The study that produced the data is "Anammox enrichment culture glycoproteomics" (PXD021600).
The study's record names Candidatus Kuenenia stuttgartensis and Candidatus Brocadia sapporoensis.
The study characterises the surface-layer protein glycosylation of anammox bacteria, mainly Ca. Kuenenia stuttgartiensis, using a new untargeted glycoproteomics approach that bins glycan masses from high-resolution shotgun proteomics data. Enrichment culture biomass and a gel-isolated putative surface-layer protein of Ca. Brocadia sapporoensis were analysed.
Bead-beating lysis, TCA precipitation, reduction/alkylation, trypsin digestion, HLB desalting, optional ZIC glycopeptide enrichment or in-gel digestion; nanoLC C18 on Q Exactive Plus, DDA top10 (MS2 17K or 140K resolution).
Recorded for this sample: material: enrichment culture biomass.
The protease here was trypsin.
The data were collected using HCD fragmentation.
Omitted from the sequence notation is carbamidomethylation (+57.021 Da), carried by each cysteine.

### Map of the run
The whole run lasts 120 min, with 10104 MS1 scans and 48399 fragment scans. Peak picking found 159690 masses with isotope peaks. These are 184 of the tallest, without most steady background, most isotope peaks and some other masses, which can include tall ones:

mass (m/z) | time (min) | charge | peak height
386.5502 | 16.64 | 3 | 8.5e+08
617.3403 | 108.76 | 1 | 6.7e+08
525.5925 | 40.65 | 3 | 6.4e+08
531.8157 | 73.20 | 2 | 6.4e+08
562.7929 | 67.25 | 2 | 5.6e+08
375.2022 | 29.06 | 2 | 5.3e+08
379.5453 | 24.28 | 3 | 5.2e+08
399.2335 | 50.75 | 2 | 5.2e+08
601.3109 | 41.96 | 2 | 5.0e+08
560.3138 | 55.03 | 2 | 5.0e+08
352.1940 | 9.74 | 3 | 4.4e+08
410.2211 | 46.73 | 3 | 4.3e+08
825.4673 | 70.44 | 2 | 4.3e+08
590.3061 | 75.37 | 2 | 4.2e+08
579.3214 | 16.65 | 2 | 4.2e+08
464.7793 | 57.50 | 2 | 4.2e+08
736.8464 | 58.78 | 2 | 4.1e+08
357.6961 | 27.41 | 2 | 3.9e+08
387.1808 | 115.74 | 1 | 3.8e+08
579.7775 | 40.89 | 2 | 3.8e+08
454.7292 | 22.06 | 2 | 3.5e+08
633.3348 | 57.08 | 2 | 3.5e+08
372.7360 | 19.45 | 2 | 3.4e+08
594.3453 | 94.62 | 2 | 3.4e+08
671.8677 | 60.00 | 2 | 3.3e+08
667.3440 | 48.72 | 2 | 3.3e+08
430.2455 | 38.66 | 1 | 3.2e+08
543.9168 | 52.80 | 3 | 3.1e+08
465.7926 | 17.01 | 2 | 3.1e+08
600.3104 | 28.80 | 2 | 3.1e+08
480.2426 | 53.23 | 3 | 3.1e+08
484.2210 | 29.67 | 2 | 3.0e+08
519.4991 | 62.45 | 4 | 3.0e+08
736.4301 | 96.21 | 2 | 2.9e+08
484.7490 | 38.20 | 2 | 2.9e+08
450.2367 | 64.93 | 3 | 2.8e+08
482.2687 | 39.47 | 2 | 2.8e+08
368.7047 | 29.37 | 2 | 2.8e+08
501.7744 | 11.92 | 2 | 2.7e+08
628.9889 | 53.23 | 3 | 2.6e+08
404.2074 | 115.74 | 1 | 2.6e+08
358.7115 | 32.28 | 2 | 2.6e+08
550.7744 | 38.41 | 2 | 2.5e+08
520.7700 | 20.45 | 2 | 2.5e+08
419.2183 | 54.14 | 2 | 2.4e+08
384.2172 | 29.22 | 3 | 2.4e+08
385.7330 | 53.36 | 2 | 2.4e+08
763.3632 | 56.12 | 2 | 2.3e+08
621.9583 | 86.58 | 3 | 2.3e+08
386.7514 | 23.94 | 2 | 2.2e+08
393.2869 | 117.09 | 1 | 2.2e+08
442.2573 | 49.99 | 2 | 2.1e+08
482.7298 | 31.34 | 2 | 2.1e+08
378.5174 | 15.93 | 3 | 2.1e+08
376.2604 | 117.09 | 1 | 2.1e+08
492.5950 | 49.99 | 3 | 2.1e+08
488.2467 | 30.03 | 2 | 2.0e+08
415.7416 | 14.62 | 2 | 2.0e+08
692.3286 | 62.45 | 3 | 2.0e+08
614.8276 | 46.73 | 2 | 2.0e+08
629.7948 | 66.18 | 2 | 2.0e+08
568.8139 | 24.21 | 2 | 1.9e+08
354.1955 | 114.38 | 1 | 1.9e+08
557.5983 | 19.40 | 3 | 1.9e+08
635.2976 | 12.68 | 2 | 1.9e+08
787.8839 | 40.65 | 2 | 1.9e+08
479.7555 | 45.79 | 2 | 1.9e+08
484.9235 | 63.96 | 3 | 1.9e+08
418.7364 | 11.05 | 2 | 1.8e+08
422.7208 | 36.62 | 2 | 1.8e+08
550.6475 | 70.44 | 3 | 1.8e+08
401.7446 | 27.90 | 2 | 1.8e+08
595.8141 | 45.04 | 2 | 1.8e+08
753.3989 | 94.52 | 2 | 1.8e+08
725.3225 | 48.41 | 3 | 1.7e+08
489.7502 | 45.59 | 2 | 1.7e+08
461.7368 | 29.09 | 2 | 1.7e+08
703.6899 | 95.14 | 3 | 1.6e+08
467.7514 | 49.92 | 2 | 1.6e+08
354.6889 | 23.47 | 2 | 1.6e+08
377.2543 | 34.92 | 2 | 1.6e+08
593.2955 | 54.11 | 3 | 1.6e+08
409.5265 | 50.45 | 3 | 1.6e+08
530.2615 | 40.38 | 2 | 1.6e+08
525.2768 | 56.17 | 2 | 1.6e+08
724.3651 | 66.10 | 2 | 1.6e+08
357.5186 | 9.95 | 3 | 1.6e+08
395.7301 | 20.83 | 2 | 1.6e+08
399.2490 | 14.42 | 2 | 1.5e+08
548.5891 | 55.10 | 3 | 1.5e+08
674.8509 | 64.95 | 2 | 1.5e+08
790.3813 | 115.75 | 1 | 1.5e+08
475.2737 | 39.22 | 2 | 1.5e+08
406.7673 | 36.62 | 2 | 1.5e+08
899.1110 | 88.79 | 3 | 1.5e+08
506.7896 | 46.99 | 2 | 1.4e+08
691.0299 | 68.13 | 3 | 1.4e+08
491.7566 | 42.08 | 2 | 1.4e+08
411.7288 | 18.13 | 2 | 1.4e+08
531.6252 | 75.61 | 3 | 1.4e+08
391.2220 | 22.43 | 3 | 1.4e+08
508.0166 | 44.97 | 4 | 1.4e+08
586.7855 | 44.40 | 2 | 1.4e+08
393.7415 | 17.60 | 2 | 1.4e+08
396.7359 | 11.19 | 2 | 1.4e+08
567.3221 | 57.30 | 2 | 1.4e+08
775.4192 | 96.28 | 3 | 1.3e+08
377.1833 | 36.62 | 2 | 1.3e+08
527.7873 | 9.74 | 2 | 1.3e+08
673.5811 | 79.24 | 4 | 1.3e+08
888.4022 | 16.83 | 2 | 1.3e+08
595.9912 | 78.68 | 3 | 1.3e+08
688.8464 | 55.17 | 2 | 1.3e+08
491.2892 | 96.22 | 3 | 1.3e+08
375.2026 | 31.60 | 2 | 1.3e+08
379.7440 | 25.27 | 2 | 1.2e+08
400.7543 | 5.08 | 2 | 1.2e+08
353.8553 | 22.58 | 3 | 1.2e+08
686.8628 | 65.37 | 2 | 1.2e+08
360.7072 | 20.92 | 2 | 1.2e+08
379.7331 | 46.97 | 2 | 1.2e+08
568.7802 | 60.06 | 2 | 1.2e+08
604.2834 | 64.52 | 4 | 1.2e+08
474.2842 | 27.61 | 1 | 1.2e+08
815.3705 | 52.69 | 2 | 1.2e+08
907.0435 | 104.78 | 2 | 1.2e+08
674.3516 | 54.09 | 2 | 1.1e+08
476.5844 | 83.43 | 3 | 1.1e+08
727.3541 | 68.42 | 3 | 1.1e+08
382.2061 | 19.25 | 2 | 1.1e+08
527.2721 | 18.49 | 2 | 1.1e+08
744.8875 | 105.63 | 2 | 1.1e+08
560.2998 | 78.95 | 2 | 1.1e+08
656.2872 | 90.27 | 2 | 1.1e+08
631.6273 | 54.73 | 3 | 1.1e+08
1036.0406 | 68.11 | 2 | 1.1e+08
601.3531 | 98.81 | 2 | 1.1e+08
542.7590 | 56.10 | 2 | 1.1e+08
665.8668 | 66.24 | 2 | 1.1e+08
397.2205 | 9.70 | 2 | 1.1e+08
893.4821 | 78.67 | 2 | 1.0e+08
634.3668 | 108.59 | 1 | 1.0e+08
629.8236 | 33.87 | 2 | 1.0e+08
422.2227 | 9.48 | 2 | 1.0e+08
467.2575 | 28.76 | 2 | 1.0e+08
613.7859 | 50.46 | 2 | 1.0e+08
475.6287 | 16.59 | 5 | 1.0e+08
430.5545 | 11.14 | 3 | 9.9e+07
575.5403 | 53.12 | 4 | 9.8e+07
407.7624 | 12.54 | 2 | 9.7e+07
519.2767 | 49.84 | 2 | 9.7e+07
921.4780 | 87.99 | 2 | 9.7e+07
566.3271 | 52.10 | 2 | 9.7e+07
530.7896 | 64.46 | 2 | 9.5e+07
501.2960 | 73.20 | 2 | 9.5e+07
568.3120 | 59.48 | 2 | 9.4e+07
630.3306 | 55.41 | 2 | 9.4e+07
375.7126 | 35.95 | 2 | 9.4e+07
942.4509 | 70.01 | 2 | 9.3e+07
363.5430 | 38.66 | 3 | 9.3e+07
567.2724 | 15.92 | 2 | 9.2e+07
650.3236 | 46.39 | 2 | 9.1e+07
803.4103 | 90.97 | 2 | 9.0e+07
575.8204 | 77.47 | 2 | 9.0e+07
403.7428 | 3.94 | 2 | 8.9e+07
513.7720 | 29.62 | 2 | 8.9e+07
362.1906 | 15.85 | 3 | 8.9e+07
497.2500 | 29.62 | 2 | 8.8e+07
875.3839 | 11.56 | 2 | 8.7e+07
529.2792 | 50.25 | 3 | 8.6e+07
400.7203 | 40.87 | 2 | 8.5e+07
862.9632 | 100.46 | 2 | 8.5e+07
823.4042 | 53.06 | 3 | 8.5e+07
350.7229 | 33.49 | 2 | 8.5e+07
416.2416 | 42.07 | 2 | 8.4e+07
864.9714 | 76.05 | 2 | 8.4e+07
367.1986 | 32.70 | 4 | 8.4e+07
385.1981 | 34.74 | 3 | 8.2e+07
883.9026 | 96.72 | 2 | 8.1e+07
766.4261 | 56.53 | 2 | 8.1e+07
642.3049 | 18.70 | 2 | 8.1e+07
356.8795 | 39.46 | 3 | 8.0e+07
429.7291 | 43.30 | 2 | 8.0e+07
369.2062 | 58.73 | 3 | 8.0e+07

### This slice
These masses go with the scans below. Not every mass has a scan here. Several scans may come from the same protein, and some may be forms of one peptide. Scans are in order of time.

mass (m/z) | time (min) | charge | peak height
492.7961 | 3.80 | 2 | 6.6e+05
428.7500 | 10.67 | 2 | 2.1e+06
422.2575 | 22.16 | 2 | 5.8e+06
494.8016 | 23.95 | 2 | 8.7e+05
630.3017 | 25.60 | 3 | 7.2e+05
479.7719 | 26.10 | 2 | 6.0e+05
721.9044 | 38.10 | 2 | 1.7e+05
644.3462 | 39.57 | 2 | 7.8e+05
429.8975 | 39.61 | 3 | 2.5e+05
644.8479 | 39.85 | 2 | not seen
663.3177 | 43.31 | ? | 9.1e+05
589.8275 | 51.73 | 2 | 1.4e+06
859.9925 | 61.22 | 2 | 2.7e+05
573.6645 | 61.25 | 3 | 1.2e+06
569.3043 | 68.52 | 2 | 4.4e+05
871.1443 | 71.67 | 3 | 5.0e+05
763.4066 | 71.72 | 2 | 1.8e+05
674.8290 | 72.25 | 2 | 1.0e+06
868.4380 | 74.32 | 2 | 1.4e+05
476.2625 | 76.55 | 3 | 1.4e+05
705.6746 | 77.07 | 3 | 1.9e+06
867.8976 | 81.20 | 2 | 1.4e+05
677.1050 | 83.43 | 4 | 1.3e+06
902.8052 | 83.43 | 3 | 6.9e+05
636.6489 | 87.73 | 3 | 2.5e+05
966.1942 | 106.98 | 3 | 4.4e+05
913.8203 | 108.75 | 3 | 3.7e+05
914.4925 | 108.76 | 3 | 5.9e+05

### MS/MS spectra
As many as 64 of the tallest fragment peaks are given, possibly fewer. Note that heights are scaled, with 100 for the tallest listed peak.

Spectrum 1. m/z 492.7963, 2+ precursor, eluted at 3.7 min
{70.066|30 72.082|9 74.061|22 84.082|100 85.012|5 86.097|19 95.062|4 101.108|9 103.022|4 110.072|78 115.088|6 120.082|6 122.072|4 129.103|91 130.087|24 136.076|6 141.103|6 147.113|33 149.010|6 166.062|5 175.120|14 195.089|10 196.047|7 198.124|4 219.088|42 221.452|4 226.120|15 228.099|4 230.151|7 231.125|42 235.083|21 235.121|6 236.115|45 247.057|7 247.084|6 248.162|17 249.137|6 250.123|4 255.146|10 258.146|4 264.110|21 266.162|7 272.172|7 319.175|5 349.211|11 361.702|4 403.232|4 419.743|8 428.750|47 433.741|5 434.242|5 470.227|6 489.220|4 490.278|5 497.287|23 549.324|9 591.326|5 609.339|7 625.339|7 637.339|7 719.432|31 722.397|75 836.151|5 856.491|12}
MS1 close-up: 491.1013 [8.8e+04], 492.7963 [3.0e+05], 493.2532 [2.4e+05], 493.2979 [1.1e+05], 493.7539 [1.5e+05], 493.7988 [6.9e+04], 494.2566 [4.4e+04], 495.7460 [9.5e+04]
Shortlist: {"KHGISLTTK": "99%"}
Source protein: Peptidyl-prolyl cis-trans isomerase ppiD (psrA, Q1Q5X6, Kuenenia stuttgartiensis)
Assigned peaks: 147.113 = y1; 248.162 = y2; 349.211 = y3; 549.324 = y5; 719.432 = y7; 856.491 = y8; 428.750 = y8++; 266.162 = b2; 419.743 = b8++; 129.103 = y1-H2O; 130.087 = y1-NH3; 230.151 = y2-H2O; 249.137 = b2-NH3; 101.108 = a1; 258.146 = internal GIS; 74.061 = T immonium; 84.082 = K-NH3 immonium; 86.097 = L/I immonium; 110.072 = H immonium

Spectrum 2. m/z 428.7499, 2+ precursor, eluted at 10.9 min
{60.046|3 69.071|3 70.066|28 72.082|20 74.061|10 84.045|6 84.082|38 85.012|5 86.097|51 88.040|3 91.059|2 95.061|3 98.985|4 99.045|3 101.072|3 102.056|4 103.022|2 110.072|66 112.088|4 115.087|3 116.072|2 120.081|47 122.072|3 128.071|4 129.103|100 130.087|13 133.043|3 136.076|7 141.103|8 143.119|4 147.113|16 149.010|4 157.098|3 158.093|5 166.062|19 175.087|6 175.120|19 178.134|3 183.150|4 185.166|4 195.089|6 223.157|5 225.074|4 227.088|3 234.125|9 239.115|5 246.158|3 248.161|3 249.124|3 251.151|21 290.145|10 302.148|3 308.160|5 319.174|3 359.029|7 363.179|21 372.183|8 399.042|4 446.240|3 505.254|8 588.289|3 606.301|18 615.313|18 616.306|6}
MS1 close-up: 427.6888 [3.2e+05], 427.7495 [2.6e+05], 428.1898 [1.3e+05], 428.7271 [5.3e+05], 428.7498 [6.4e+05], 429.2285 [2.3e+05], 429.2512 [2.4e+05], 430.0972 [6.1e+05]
Shortlist: no confident match

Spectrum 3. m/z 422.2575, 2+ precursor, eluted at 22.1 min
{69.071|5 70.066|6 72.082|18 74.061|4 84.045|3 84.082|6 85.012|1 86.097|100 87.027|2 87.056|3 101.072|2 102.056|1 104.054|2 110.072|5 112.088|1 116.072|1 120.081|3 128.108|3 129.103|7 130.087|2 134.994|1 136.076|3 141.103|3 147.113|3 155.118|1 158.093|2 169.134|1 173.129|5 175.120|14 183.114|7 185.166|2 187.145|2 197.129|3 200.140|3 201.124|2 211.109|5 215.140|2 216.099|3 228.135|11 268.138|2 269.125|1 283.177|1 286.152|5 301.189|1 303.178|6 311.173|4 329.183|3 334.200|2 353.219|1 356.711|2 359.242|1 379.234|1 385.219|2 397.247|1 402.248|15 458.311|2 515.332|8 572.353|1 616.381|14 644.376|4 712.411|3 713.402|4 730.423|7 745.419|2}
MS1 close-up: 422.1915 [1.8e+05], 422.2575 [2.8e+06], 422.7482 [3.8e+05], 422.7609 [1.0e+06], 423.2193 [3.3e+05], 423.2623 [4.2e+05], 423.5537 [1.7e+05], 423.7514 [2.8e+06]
Shortlist: {"INTLVQR": "99%"}
Source protein: Peptidyl-prolyl cis-trans isomerase ppiD (psrA, Q1Q5X6, Kuenenia stuttgartiensis)
Assigned peaks: 175.120 = y1; 303.178 = y2; 402.248 = y3; 515.332 = y4; 616.381 = y5; 730.423 = y6; 228.135 = b2; 329.183 = b3; 158.093 = y1-NH3; 286.152 = y2-NH3; 385.219 = y3-NH3; 712.411 = y6-H2O; 713.402 = y6-NH3; 356.711 = y6-H2O++; 211.109 = b2-NH3; 311.173 = b3-H2O; 200.140 = a2; 301.189 = a3; 187.145 = internal TL-CO; 197.129 = internal TL-H2O; 215.140 = internal TL; 216.099 = internal NT; 72.082 = V immonium; 74.061 = T immonium; 84.045 = Q-NH3 immonium; 86.097 = L/I immonium; 87.056 = N immonium; 101.072 = Q immonium; 112.088 = R-NH3 immonium

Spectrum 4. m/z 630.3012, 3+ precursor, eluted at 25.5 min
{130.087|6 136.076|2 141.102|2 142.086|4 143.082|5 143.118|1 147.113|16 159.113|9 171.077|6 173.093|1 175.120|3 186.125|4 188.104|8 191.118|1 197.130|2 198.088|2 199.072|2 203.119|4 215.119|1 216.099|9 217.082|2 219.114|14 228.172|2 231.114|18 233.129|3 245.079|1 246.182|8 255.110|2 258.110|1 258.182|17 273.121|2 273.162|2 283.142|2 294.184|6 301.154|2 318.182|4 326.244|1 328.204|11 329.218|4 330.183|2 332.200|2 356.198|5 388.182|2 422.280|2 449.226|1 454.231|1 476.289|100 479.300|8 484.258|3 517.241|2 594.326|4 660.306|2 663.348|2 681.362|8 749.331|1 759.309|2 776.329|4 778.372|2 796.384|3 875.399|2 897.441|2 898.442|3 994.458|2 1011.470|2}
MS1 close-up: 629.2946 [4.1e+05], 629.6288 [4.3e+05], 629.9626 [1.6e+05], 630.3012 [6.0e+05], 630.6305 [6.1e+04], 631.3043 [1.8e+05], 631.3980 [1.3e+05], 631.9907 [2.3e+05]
Shortlist: unassigned

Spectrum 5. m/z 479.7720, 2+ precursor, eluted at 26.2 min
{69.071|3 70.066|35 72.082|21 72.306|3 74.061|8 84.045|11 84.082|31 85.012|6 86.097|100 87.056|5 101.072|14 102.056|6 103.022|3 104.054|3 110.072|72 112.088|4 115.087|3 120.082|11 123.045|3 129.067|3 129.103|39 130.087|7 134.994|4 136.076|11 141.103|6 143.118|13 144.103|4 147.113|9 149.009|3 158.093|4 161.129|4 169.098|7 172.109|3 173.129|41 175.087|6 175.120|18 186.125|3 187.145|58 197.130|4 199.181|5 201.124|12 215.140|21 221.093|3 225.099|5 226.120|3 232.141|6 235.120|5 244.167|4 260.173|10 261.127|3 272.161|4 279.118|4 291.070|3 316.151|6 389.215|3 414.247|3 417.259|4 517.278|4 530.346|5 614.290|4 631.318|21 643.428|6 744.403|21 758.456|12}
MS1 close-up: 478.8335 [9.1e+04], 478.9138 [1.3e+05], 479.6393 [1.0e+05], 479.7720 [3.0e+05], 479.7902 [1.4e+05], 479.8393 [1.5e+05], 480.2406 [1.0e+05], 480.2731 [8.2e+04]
Shortlist: {"TLINQE[+14.0157]AR": "60%"}
Source protein: Peptidyl-prolyl cis-trans isomerase ppiD (psrA, Q1Q5X6, Kuenenia stuttgartiensis), if the peptide is right
Assigned peaks: 175.120 = y1; 389.215 = y3; 517.278 = y4; 631.318 = y5; 744.403 = y6; 215.140 = b2; 158.093 = y1-NH3; 614.290 = y5-NH3; 197.130 = b2-H2O; 74.061 = a1; 187.145 = a2; 84.045 = Q-NH3 immonium; 86.097 = L/I immonium; 87.056 = N immonium; 101.072 = Q immonium; 112.088 = R-NH3 immonium

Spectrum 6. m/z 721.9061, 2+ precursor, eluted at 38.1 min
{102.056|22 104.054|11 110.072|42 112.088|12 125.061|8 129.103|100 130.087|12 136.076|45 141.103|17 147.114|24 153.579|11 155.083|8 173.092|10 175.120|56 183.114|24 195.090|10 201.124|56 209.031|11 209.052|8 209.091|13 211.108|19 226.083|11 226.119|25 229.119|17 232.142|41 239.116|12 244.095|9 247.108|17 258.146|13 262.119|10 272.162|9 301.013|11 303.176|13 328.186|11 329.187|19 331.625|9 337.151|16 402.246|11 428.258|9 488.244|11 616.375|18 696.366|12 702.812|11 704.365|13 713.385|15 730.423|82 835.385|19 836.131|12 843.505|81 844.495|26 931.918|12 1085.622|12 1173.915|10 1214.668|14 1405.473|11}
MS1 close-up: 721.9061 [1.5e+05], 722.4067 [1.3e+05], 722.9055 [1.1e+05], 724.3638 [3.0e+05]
Against scan 3, the neutral mass is about 599.30 Da heavier. Recurring here: that scan's y1, y2, y3, y5 and y6.
Shortlist: {"EVENKINTLVQR": "99%"}
Source protein: Peptidyl-prolyl cis-trans isomerase ppiD (psrA, Q1Q5X6, Kuenenia stuttgartiensis)
Assigned peaks: 175.120 = y1; 303.176 = y2; 402.246 = y3; 616.375 = y5; 730.423 = y6; 843.505 = y7; 1085.622 = y9; 1214.668 = y10; 229.119 = b2; 713.385 = b6; 211.108 = b2-H2O; 696.366 = b6-NH3; 102.056 = a1; 201.124 = a2; 112.088 = R-NH3 immonium

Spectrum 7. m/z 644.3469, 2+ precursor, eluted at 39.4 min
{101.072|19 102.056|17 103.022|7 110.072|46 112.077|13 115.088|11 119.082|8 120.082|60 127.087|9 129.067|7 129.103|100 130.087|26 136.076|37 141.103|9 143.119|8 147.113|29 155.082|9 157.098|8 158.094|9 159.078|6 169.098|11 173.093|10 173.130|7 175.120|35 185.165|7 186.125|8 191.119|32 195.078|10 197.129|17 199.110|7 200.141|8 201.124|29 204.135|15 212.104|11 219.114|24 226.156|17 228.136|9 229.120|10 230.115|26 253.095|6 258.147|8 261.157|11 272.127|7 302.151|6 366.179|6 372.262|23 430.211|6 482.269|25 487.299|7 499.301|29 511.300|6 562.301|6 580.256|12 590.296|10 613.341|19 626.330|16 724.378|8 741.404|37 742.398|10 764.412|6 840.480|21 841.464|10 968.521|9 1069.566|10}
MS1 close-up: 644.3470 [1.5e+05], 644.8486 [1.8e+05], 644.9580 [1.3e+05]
Shortlist: {"AFTQVQNPNIR": "99%"}
Source protein: Similar to glycosyl transferase family 1 (kustb0129, Q1PUG9, Kuenenia stuttgartiensis)
Assigned peaks: 175.120 = y1; 499.301 = y4; 613.341 = y5; 741.404 = y6; 840.480 = y7; 968.521 = y8; 1069.566 = y9; 219.114 = b2; 158.094 = y1-NH3; 482.269 = y4-NH3; 724.378 = y6-NH3; 302.151 = b3-H2O; 430.211 = b4-H2O; 191.119 = a2; 101.072 = Q immonium; 120.082 = F immonium

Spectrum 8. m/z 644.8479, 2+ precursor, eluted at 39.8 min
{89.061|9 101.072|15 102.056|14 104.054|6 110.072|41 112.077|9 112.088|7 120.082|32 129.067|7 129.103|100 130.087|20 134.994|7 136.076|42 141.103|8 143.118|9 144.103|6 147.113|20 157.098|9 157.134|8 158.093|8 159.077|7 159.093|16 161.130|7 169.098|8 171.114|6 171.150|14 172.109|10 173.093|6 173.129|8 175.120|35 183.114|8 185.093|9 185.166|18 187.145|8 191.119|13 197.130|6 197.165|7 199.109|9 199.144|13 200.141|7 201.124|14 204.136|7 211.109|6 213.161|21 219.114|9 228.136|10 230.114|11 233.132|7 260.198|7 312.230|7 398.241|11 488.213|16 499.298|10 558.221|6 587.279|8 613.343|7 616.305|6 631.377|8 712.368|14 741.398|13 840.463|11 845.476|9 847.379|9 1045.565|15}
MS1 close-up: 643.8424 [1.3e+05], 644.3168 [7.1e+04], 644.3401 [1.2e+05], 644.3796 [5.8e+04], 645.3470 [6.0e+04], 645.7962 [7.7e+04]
Shortlist: {"AFTQVQNPNIR isolated at M+1": "90%"}
Source protein: Similar to glycosyl transferase family 1 (kustb0129, Q1PUG9, Kuenenia stuttgartiensis)
Assigned peaks: 175.120 = y1; 499.298 = y4; 613.343 = y5; 741.398 = y6; 840.463 = y7; 219.114 = b2; 158.093 = y1-NH3; 191.119 = a2; 101.072 = Q immonium; 112.088 = R-NH3 immonium; 120.082 = F immonium

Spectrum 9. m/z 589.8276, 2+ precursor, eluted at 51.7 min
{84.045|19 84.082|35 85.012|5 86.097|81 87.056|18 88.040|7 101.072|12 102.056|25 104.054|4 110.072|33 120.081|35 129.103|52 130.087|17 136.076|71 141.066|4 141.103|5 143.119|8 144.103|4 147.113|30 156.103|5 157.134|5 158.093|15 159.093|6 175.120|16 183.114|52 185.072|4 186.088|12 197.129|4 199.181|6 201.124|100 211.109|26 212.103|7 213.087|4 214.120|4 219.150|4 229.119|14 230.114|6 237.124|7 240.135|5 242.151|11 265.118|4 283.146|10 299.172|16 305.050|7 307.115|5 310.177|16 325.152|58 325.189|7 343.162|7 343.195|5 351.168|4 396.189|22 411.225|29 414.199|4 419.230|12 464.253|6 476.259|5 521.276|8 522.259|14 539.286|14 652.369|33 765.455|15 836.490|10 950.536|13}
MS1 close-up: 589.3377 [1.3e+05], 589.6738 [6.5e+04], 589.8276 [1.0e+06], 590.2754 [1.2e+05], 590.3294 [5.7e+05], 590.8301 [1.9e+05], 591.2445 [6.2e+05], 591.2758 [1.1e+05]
Shortlist: {"EVNALLQTYK": "99%"}
Source protein: Peptidyl-prolyl cis-trans isomerase ppiD (psrA, Q1Q5X6, Kuenenia stuttgartiensis)
Assigned peaks: 147.113 = y1; 310.177 = y2; 411.225 = y3; 539.286 = y4; 652.369 = y5; 765.455 = y6; 836.490 = y7; 950.536 = y8; 229.119 = b2; 343.162 = b3; 414.199 = b4; 129.103 = y1-H2O; 130.087 = y1-NH3; 521.276 = y4-H2O; 522.259 = y4-NH3; 211.109 = b2-H2O; 325.152 = b3-H2O; 396.189 = b4-H2O; 102.056 = a1; 201.124 = a2; 158.093 = internal NA-CO; 186.088 = internal NA; 212.103 = internal QT-H2O; 214.120 = internal VN; 230.114 = internal QT; 237.124 = internal TY-CO; 242.151 = internal LQ; 265.118 = internal TY; 299.172 = internal NAL; 84.045 = E-H2O immonium; 84.082 = K-NH3 immonium; 86.097 = L/I immonium; 87.056 = N immonium; 101.072 = Q immonium; 136.076 = Y immonium

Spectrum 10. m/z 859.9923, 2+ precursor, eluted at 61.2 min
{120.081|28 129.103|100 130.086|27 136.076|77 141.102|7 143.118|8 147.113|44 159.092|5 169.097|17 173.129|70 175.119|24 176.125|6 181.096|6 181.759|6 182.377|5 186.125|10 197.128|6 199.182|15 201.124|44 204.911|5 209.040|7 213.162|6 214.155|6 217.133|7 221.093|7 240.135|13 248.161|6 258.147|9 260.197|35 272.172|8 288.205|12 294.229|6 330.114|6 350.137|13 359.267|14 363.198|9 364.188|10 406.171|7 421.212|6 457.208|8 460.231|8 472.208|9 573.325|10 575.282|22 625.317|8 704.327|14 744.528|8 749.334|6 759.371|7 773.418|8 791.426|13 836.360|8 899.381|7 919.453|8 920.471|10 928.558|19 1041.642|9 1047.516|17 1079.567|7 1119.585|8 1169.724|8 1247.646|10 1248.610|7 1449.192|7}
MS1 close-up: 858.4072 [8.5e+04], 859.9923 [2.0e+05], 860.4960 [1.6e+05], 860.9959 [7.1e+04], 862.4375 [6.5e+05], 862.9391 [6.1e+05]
Shortlist: {"SIYGEKIEAQQIVLK": "99%"}
Source protein: Peptidyl-prolyl cis-trans isomerase ppiD (psrA, Q1Q5X6, Kuenenia stuttgartiensis)
Assigned peaks: 147.113 = y1; 260.197 = y2; 359.267 = y3; 928.558 = y8; 1041.642 = y9; 1169.724 = y10; 201.124 = b2; 364.188 = b3; 421.212 = b4; 791.426 = b7; 920.471 = b8; 1119.585 = b10; 1247.646 = b11; 129.103 = y1-H2O; 130.086 = y1-NH3; 773.418 = b7-H2O; 173.129 = a2; 213.162 = internal IV; 221.093 = internal YG; 240.135 = internal EK-H2O; 258.147 = internal EK; 350.137 = internal YGE; 457.208 = internal EAQQ; 136.076 = Y immonium

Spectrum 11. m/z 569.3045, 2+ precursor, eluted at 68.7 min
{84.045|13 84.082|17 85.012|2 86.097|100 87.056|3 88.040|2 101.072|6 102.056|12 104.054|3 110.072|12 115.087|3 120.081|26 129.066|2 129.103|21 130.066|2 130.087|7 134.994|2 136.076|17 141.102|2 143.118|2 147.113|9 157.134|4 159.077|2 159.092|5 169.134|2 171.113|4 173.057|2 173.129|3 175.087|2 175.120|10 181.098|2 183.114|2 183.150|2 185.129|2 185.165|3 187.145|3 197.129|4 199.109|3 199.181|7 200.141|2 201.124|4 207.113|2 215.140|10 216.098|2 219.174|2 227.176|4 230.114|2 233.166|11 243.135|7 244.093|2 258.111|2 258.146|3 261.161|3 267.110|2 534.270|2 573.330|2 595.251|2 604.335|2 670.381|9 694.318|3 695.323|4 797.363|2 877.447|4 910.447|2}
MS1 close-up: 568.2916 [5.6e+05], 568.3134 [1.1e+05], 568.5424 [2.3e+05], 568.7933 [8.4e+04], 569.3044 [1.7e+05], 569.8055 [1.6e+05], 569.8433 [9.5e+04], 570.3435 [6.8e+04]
Shortlist: {"IFSWENTIK": "90%"}
Source protein: Similar to glycosyl transferase family 1 (kustb0129, Q1PUG9, Kuenenia stuttgartiensis)
Assigned peaks: 147.113 = y1; 604.335 = y5; 877.447 = y7; 261.161 = b2; 534.270 = b4; 129.103 = y1-H2O; 130.087 = y1-NH3; 233.166 = a2; 187.145 = internal TI-CO; 197.129 = internal TI-H2O; 215.140 = internal TI; 216.098 = internal NT; 244.093 = internal EN; 84.045 = E-H2O immonium; 84.082 = K-NH3 immonium; 86.097 = L/I immonium; 87.056 = N immonium; 102.056 = E immonium; 120.081 = F immonium; 159.092 = W immonium

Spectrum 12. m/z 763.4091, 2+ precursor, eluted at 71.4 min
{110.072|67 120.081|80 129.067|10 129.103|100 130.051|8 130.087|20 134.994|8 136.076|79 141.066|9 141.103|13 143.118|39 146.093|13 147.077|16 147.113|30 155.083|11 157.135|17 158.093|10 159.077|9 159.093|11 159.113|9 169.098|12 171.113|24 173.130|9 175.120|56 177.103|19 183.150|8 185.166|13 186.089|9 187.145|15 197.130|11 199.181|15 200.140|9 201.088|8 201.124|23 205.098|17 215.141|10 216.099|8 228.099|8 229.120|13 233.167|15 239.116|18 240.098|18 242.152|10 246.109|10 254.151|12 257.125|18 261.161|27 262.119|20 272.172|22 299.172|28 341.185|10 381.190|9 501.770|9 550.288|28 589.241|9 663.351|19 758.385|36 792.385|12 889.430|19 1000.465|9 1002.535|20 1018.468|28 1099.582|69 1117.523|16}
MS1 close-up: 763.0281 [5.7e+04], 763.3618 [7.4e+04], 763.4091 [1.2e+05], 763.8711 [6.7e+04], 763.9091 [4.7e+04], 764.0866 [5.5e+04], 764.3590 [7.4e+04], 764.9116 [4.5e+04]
Shortlist: {"GIQQPPLELPYDR": "99%"}
Source protein: Nitroreductase domain-containing protein (kuste4482, Q1Q5F6, Kuenenia stuttgartiensis)
Assigned peaks: 175.120 = y1; 663.351 = y5; 792.385 = y6; 1002.535 = y8; 501.770 = y8++; 1099.582 = y9; 550.288 = y9++; 171.113 = b2; 299.172 = b3; 158.093 = y1-NH3; 143.118 = a2; 136.076 = Y immonium

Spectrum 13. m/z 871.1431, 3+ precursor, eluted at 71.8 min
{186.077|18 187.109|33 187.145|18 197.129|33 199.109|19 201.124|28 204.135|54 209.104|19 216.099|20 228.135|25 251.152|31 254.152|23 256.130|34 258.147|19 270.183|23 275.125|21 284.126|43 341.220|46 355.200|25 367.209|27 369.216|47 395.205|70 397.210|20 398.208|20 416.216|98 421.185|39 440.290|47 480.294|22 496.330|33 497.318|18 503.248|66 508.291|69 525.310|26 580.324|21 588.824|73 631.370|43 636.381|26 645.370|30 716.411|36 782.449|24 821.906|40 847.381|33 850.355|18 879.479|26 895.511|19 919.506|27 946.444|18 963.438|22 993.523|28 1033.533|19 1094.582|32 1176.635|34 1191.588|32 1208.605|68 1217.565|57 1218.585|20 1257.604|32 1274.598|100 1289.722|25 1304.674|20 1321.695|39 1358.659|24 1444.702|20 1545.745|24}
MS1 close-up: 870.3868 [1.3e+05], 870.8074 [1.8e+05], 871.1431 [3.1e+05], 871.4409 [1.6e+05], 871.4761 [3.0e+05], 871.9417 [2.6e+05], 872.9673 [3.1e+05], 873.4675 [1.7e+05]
Shortlist: {"SVAHLKPGELSGIINTNYGYHIVK isolated at M+1": "99%"}
Source protein: Peptidyl-prolyl cis-trans isomerase ppiD (psrA, Q1Q5X6, Kuenenia stuttgartiensis)
Assigned peaks: 496.330 = y4; 716.411 = y6; 879.479 = y7; 993.523 = y8; 1094.582 = y9; 1208.605 = y10; 1321.695 = y11; 187.109 = b2; 258.147 = b3; 395.205 = b4; 508.291 = b5; 636.381 = b6; 919.506 = b9; 1176.635 = b12; 588.824 = b12++; 1289.722 = b13; 645.370 = b13++; 1191.588 = y10-NH3; 1304.674 = y11-NH3; 367.209 = a4; 480.294 = a5; 284.126 = internal PGE; 341.220 = internal IIN; 397.210 = internal PGEL

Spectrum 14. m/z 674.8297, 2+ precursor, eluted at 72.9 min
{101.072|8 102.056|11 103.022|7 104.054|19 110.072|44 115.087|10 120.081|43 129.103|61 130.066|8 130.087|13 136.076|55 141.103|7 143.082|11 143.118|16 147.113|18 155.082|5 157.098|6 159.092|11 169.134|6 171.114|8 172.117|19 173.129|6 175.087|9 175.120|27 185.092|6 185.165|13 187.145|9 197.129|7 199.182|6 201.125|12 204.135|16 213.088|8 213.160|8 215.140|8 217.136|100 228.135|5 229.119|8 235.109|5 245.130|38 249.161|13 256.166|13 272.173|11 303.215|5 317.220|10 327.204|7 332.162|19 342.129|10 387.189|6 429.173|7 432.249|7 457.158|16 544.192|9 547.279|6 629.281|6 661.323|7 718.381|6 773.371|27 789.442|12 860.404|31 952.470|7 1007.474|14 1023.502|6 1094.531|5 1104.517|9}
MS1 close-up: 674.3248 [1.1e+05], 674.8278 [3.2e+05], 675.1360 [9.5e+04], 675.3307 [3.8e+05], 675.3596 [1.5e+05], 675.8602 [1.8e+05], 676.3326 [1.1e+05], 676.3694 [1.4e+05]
Shortlist: {"MLPFSPEDDIGK": "99%"}
Source protein: Peptidyl-prolyl cis-trans isomerase ppiD (psrA, Q1Q5X6, Kuenenia stuttgartiensis)
Assigned peaks: 147.113 = y1; 204.135 = y2; 317.220 = y3; 432.249 = y4; 547.279 = y5; 773.371 = y7; 387.189 = y7++; 860.404 = y8; 1007.474 = y9; 1104.517 = y10; 245.130 = b2; 129.103 = y1-H2O; 130.087 = y1-NH3; 217.136 = a2; 332.162 = internal PFS; 342.129 = internal PED; 457.158 = internal PEDD; 102.056 = E immonium; 104.054 = M immonium; 120.081 = F immonium

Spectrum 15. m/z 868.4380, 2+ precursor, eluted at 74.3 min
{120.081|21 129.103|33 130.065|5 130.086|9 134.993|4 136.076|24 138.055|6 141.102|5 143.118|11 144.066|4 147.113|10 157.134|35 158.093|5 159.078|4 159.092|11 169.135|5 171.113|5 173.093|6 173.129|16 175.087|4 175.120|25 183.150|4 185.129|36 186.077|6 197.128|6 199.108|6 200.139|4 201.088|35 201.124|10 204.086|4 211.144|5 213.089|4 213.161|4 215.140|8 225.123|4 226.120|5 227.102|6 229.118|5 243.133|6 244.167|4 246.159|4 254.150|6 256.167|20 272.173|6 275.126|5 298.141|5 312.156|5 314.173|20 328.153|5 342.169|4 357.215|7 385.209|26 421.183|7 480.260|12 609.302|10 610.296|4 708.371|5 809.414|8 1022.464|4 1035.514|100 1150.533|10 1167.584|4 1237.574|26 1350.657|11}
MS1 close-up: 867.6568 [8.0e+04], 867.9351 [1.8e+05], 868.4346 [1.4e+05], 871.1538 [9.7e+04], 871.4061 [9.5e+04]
Shortlist: {"AIAELSDPETVEAYAR isolated at M+1": "99%"}
Source protein: Similar to glycosyl transferase family 1 (kustb0129, Q1PUG9, Kuenenia stuttgartiensis)
Assigned peaks: 175.120 = y1; 246.159 = y2; 480.260 = y4; 609.302 = y5; 708.371 = y6; 809.414 = y7; 1035.514 = y9; 1150.533 = y10; 1237.574 = y11; 1350.657 = y12; 185.129 = b2; 256.167 = b3; 385.209 = b4; 158.093 = y1-NH3; 157.134 = a2; 357.215 = a4; 173.093 = internal AE-CO; 173.129 = internal LS-CO; 199.108 = internal PE-CO; 201.088 = internal AE; 201.124 = internal LS; 213.089 = internal DP; 215.140 = internal EL-CO; 225.123 = internal EL-H2O; 227.102 = internal PE; 229.118 = internal VE; 243.133 = internal EL; 314.173 = internal IAE; 328.153 = internal PET; 136.076 = Y immonium

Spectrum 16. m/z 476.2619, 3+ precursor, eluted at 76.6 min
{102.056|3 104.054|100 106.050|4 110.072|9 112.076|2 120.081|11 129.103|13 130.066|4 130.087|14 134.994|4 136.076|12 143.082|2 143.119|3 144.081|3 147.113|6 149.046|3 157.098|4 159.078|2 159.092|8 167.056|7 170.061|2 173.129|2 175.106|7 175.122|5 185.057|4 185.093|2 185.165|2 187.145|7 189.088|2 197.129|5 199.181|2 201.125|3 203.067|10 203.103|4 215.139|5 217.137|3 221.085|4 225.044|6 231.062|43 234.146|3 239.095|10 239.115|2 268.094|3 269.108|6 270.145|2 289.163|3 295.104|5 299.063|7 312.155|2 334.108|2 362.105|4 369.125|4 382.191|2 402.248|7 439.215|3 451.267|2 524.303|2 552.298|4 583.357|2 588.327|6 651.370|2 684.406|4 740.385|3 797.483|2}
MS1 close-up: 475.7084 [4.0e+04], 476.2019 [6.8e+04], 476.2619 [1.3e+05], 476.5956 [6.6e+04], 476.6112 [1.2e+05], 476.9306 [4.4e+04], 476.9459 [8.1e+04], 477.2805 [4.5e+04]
Shortlist: {"MHIGIVSTWLNR": "99%"}
Source protein: Similar to glycosyl transferase family 1 (kustb0129, Q1PUG9, Kuenenia stuttgartiensis)
Assigned peaks: 289.163 = y2; 402.248 = y3; 588.327 = y4; 269.108 = b2; 382.191 = b3; 439.215 = b4; 552.298 = b5; 651.370 = b6; 524.303 = a5; 104.054 = M immonium; 110.072 = H immonium; 159.092 = W immonium

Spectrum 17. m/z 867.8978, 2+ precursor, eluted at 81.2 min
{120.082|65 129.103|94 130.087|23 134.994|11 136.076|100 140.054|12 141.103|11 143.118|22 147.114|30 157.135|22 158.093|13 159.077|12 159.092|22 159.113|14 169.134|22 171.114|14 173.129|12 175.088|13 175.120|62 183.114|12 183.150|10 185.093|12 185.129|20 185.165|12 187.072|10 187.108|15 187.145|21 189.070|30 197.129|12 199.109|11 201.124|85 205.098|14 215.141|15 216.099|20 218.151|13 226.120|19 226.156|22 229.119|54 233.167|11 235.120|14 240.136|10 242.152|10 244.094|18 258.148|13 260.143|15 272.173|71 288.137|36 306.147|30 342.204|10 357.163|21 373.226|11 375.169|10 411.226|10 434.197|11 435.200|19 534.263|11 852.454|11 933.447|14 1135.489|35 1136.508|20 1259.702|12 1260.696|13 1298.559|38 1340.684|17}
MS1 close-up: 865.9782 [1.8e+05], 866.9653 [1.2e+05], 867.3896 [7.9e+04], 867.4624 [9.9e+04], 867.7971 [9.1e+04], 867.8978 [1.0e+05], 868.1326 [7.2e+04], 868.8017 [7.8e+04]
Shortlist: unknown

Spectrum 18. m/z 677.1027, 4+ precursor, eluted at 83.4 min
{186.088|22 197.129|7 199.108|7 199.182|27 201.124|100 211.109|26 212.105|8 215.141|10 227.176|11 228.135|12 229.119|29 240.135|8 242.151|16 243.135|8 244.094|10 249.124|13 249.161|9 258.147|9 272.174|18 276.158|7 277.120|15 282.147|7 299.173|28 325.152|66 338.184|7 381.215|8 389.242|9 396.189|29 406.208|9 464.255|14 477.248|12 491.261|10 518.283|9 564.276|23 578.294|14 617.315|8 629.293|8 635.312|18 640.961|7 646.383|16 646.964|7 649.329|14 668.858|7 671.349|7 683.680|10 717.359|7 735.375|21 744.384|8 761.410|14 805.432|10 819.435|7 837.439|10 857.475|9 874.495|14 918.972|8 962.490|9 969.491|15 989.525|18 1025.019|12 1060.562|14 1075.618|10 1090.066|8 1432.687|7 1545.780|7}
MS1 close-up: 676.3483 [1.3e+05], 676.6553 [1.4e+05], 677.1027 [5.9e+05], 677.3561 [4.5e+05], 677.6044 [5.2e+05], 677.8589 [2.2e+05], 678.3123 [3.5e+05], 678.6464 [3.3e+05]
Shortlist: {"EVNALLQTYKIENEADLDKELEK": "99%"}
Source protein: Peptidyl-prolyl cis-trans isomerase ppiD (psrA, Q1Q5X6, Kuenenia stuttgartiensis)
Assigned peaks: 276.158 = y2; 389.242 = y3; 518.283 = y4; 646.383 = y5; 761.410 = y6; 874.495 = y7; 989.525 = y8; 1060.562 = y9; 1432.687 = y12; 1545.780 = y13; 837.439 = y14++; 918.972 = y15++; 969.491 = y16++; 1090.066 = y18++; 229.119 = b2; 258.147 = y2-H2O; 744.384 = y6-NH3; 857.475 = y7-NH3; 1025.019 = y17-NH3++; 211.109 = b2-H2O; 325.152 = b3-H2O; 396.189 = b4-H2O; 201.124 = a2; 186.088 = internal NA; 199.182 = internal LL-CO; 215.141 = internal IE-CO; 227.176 = internal LL; 242.151 = internal LQ; 243.135 = internal IE; 244.094 = internal EN; 299.173 = internal NAL

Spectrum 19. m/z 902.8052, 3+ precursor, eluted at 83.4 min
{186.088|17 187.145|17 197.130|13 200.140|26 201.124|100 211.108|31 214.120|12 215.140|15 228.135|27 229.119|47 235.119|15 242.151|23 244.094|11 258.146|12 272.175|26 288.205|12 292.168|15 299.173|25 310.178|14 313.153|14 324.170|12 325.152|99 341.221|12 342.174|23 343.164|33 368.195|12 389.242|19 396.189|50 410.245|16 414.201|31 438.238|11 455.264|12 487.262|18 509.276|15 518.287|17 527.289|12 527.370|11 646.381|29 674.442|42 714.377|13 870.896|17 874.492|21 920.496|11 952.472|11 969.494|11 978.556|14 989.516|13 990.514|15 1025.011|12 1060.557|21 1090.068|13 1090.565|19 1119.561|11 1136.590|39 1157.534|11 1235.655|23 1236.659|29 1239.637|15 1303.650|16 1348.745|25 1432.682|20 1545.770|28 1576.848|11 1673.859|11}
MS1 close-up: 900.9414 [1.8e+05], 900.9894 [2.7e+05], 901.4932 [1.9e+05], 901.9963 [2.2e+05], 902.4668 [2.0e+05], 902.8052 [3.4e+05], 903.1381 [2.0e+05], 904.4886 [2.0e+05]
Shortlist: {"EVNALLQTYKIENEADLDKELEK isolated at M+1": "95%"}
Source protein: Peptidyl-prolyl cis-trans isomerase ppiD (psrA, Q1Q5X6, Kuenenia stuttgartiensis)
Assigned peaks: 389.242 = y3; 518.287 = y4; 646.381 = y5; 874.492 = y7; 989.516 = y8; 1060.557 = y9; 1303.650 = y11; 1432.682 = y12; 1545.770 = y13; 1673.859 = y14; 969.494 = y16++; 1090.068 = y18++; 229.119 = b2; 343.164 = b3; 414.201 = b4; 527.289 = b5; 258.146 = y2-H2O; 1025.011 = y17-NH3++; 211.108 = b2-H2O; 325.152 = b3-H2O; 396.189 = b4-H2O; 509.276 = b5-H2O; 201.124 = a2; 186.088 = internal NA; 214.120 = internal VN; 242.151 = internal LQ; 244.094 = internal EN; 292.168 = internal YK; 299.173 = internal NAL; 990.514 = y8 isotope; 1090.565 = y18++ isotope

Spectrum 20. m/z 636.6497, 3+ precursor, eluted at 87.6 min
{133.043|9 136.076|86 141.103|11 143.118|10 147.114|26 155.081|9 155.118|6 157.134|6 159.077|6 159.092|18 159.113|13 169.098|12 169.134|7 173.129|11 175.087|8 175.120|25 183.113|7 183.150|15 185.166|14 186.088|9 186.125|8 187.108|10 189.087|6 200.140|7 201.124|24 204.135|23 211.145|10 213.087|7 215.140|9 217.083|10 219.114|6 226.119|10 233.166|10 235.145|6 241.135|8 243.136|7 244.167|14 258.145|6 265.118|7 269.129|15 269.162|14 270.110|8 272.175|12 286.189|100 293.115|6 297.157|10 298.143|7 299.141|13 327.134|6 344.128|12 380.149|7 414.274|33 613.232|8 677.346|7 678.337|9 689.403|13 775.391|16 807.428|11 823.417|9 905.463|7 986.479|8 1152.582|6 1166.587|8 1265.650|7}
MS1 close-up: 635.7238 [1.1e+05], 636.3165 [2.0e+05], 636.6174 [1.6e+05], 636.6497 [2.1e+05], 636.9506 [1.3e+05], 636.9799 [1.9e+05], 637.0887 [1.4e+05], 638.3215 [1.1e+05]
Shortlist: {"RGDAIYFYFPGGFQGGR": "80%"}
Source protein: Similar to glycosyl transferase family 1 (kustb0129, Q1PUG9, Kuenenia stuttgartiensis), if the peptide is right
Assigned peaks: 175.120 = y1; 678.337 = y7; 775.391 = y8; 823.417 = b7; 986.479 = b8; 136.076 = Y immonium

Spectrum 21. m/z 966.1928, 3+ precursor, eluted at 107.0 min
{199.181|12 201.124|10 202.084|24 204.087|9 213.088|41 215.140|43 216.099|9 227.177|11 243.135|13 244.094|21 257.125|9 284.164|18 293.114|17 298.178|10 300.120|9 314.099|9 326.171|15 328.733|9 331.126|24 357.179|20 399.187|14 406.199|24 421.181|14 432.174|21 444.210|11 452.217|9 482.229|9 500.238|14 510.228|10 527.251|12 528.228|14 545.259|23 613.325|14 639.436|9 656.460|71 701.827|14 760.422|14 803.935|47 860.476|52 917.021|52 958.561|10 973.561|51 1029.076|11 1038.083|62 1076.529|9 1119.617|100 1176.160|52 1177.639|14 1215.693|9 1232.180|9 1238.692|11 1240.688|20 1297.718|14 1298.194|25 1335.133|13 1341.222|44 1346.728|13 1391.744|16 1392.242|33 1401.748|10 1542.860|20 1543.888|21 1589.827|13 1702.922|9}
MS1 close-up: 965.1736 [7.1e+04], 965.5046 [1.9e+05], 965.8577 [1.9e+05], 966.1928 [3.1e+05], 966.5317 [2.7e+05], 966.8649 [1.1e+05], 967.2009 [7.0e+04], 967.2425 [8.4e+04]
Shortlist: {"ITSNELYELLLSTYGNEALDVLIRR isolated at M+1": "99%"}
Source protein: Peptidyl-prolyl cis-trans isomerase ppiD (psrA, Q1Q5X6, Kuenenia stuttgartiensis)
Assigned peaks: 656.460 = y5; 328.733 = y5++; 760.422 = y13++; 803.935 = y14++; 860.476 = y15++; 917.021 = y16++; 973.561 = y17++; 1038.083 = y18++; 1119.617 = y19++; 1176.160 = y20++; 1240.688 = y21++; 1341.222 = y23++; 1391.744 = y24++; 215.140 = b2; 545.259 = b5; 639.436 = y5-NH3; 1238.692 = y11-NH3; 1401.748 = y12-NH3; 1589.827 = y14-NH3; 1702.922 = y15-NH3; 1029.076 = y18-H2O++; 284.164 = b3-H2O; 399.187 = b4-NH3; 527.251 = b5-H2O; 528.228 = b5-NH3; 199.181 = internal LL-CO; 201.124 = internal LS; 202.084 = internal SN; 216.099 = internal NE-CO; 227.177 = internal LL; 243.135 = internal EL; 244.094 = internal NE; 293.114 = internal YE; 331.126 = internal SNE; 357.179 = internal NEL; 406.199 = internal ELY; 432.174 = internal TSNE; 444.210 = internal SNEL; 1392.242 = y24++ isotope

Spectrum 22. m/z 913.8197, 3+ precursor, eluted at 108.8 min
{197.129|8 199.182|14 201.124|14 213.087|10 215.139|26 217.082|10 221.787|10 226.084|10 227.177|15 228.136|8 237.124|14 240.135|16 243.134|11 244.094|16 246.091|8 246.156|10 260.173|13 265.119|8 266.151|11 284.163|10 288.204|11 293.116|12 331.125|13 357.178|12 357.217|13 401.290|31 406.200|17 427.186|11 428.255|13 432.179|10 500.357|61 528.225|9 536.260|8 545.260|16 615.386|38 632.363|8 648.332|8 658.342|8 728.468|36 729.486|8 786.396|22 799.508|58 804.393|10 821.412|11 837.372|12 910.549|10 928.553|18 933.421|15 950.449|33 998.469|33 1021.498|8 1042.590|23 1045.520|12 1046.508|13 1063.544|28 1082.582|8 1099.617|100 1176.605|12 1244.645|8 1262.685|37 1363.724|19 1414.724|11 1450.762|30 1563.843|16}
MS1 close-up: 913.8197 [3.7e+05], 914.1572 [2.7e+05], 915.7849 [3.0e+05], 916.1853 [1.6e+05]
Shortlist: {"ITSNELYELLLSTYGNEALDVLIR": "90%"}
Source protein: Peptidyl-prolyl cis-trans isomerase ppiD (psrA, Q1Q5X6, Kuenenia stuttgartiensis)
Assigned peaks: 288.204 = y2; 401.290 = y3; 500.357 = y4; 615.386 = y5; 728.468 = y6; 799.508 = y7; 928.553 = y8; 1042.590 = y9; 1099.617 = y10; 1262.685 = y11; 1363.724 = y12; 1450.762 = y13; 1563.843 = y14; 215.139 = b2; 545.260 = b5; 658.342 = b6; 821.412 = b7; 950.449 = b8; 1063.544 = b9; 1176.605 = b10; 910.549 = y8-H2O; 1082.582 = y10-NH3; 197.129 = b2-H2O; 284.163 = b3-H2O; 528.225 = b5-NH3; 804.393 = b7-NH3; 933.421 = b8-NH3; 1045.520 = b9-H2O; 1046.508 = b9-NH3; 199.182 = internal LL-CO; 201.124 = internal LS; 226.084 = internal NE-H2O; 227.177 = internal LL; 237.124 = internal TY-CO; 243.134 = internal EL; 244.094 = internal NE; 265.119 = internal TY; 293.116 = internal YE; 331.125 = internal SNE; 357.178 = internal NEL; 406.200 = internal ELY

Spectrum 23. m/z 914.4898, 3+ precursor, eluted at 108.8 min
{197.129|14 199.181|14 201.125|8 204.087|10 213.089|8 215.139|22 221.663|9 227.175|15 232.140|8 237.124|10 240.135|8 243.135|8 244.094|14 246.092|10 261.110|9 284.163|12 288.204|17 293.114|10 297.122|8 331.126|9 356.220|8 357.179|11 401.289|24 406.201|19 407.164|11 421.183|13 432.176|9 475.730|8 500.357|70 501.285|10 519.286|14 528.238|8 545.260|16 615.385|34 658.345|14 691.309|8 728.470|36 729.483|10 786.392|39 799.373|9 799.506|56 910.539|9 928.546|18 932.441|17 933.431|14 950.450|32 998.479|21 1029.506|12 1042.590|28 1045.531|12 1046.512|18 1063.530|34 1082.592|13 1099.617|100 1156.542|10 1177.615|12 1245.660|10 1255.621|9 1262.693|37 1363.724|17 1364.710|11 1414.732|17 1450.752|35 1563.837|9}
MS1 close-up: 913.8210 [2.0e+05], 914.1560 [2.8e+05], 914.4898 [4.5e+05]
Shortlist: {"ITSNELYELLLSTYGNEALDVLIR isolated at M+2": "99%"}
Source protein: Peptidyl-prolyl cis-trans isomerase ppiD (psrA, Q1Q5X6, Kuenenia stuttgartiensis)
Assigned peaks: 288.204 = y2; 401.289 = y3; 500.357 = y4; 615.385 = y5; 728.470 = y6; 799.506 = y7; 928.546 = y8; 1042.590 = y9; 1099.617 = y10; 1262.693 = y11; 1363.724 = y12; 1450.752 = y13; 1563.837 = y14; 215.139 = b2; 545.260 = b5; 658.345 = b6; 950.450 = b8; 1063.530 = b9; 356.220 = y6-NH3++; 910.539 = y8-H2O; 1082.592 = y10-NH3; 1245.660 = y11-NH3; 197.129 = b2-H2O; 284.163 = b3-H2O; 528.238 = b5-NH3; 932.441 = b8-H2O; 933.431 = b8-NH3; 1045.531 = b9-H2O; 1046.512 = b9-NH3; 199.181 = internal LL-CO; 201.125 = internal LS; 227.175 = internal LL; 243.135 = internal EL; 244.094 = internal NE; 293.114 = internal YE; 331.126 = internal SNE; 357.179 = internal NEL; 406.201 = internal ELY; 432.176 = internal TSNE; 519.286 = internal LYEL

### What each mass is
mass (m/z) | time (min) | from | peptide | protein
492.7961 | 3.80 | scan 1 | KHGISLTTK | psrA
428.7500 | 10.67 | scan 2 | not assigned | -
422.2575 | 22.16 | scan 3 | INTLVQR | psrA
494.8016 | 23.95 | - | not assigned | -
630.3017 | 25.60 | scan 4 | not assigned | -
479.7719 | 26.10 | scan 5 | TLINQE[+14.0157]AR (uncertain) | psrA, if the peptide is right
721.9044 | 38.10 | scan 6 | EVENKINTLVQR | psrA
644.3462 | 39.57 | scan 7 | AFTQVQNPNIR | Similar to glycosyl transferase family 1 (Q1PUG9)
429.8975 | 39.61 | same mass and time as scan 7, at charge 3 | AFTQVQNPNIR | Similar to glycosyl transferase family 1 (Q1PUG9)
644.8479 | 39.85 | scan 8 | AFTQVQNPNIR isolated at M+1 | Similar to glycosyl transferase family 1 (Q1PUG9)
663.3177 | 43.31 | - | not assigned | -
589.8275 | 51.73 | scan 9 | EVNALLQTYK | psrA
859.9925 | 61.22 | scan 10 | SIYGEKIEAQQIVLK | psrA
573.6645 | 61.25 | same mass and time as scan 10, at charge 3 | SIYGEKIEAQQIVLK | psrA
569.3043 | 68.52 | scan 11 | IFSWENTIK | Similar to glycosyl transferase family 1 (Q1PUG9)
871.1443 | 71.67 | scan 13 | SVAHLKPGELSGIINTNYGYHIVK isolated at M+1 | psrA
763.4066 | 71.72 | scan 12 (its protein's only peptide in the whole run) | GIQQPPLELPYDR | Nitroreductase domain-containing protein (Q1Q5F6) (rests on one peptide)
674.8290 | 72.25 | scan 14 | MLPFSPEDDIGK | psrA
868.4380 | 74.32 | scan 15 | AIAELSDPETVEAYAR isolated at M+1 | Similar to glycosyl transferase family 1 (Q1PUG9)
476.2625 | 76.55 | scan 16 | MHIGIVSTWLNR | Similar to glycosyl transferase family 1 (Q1PUG9)
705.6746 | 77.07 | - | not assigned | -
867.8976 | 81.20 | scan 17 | not assigned | -
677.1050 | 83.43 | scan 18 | EVNALLQTYKIENEADLDKELEK | psrA
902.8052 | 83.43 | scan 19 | EVNALLQTYKIENEADLDKELEK isolated at M+1 | psrA
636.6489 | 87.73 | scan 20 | RGDAIYFYFPGGFQGGR (uncertain) | Similar to glycosyl transferase family 1 (Q1PUG9), if the peptide is right
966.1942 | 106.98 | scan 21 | ITSNELYELLLSTYGNEALDVLIRR isolated at M+1 | psrA
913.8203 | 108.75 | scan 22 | ITSNELYELLLSTYGNEALDVLIR | psrA
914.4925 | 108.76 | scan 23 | ITSNELYELLLSTYGNEALDVLIR isolated at M+2 | psrA

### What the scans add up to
- Scans 1, 3, 6, 9, 10, 13, 14, 18, 19, 21, 22 and 23: 10 peptides of Peptidyl-prolyl cis-trans isomerase ppiD (psrA, Q1Q5X6, Kuenenia stuttgartiensis). These scans cover residues 56-80, 89-132, 179-193 and 231-266 of its 318 residues. Scan 5 may belong here too.
- Scans 7, 8, 11, 15 and 16: 4 peptides of Similar to glycosyl transferase family 1 (kustb0129, Q1PUG9, Kuenenia stuttgartiensis). These scans cover residues 27-38, 247-257, 371-386 and 394-402 of its 410 residues. Scan 20 may belong here too.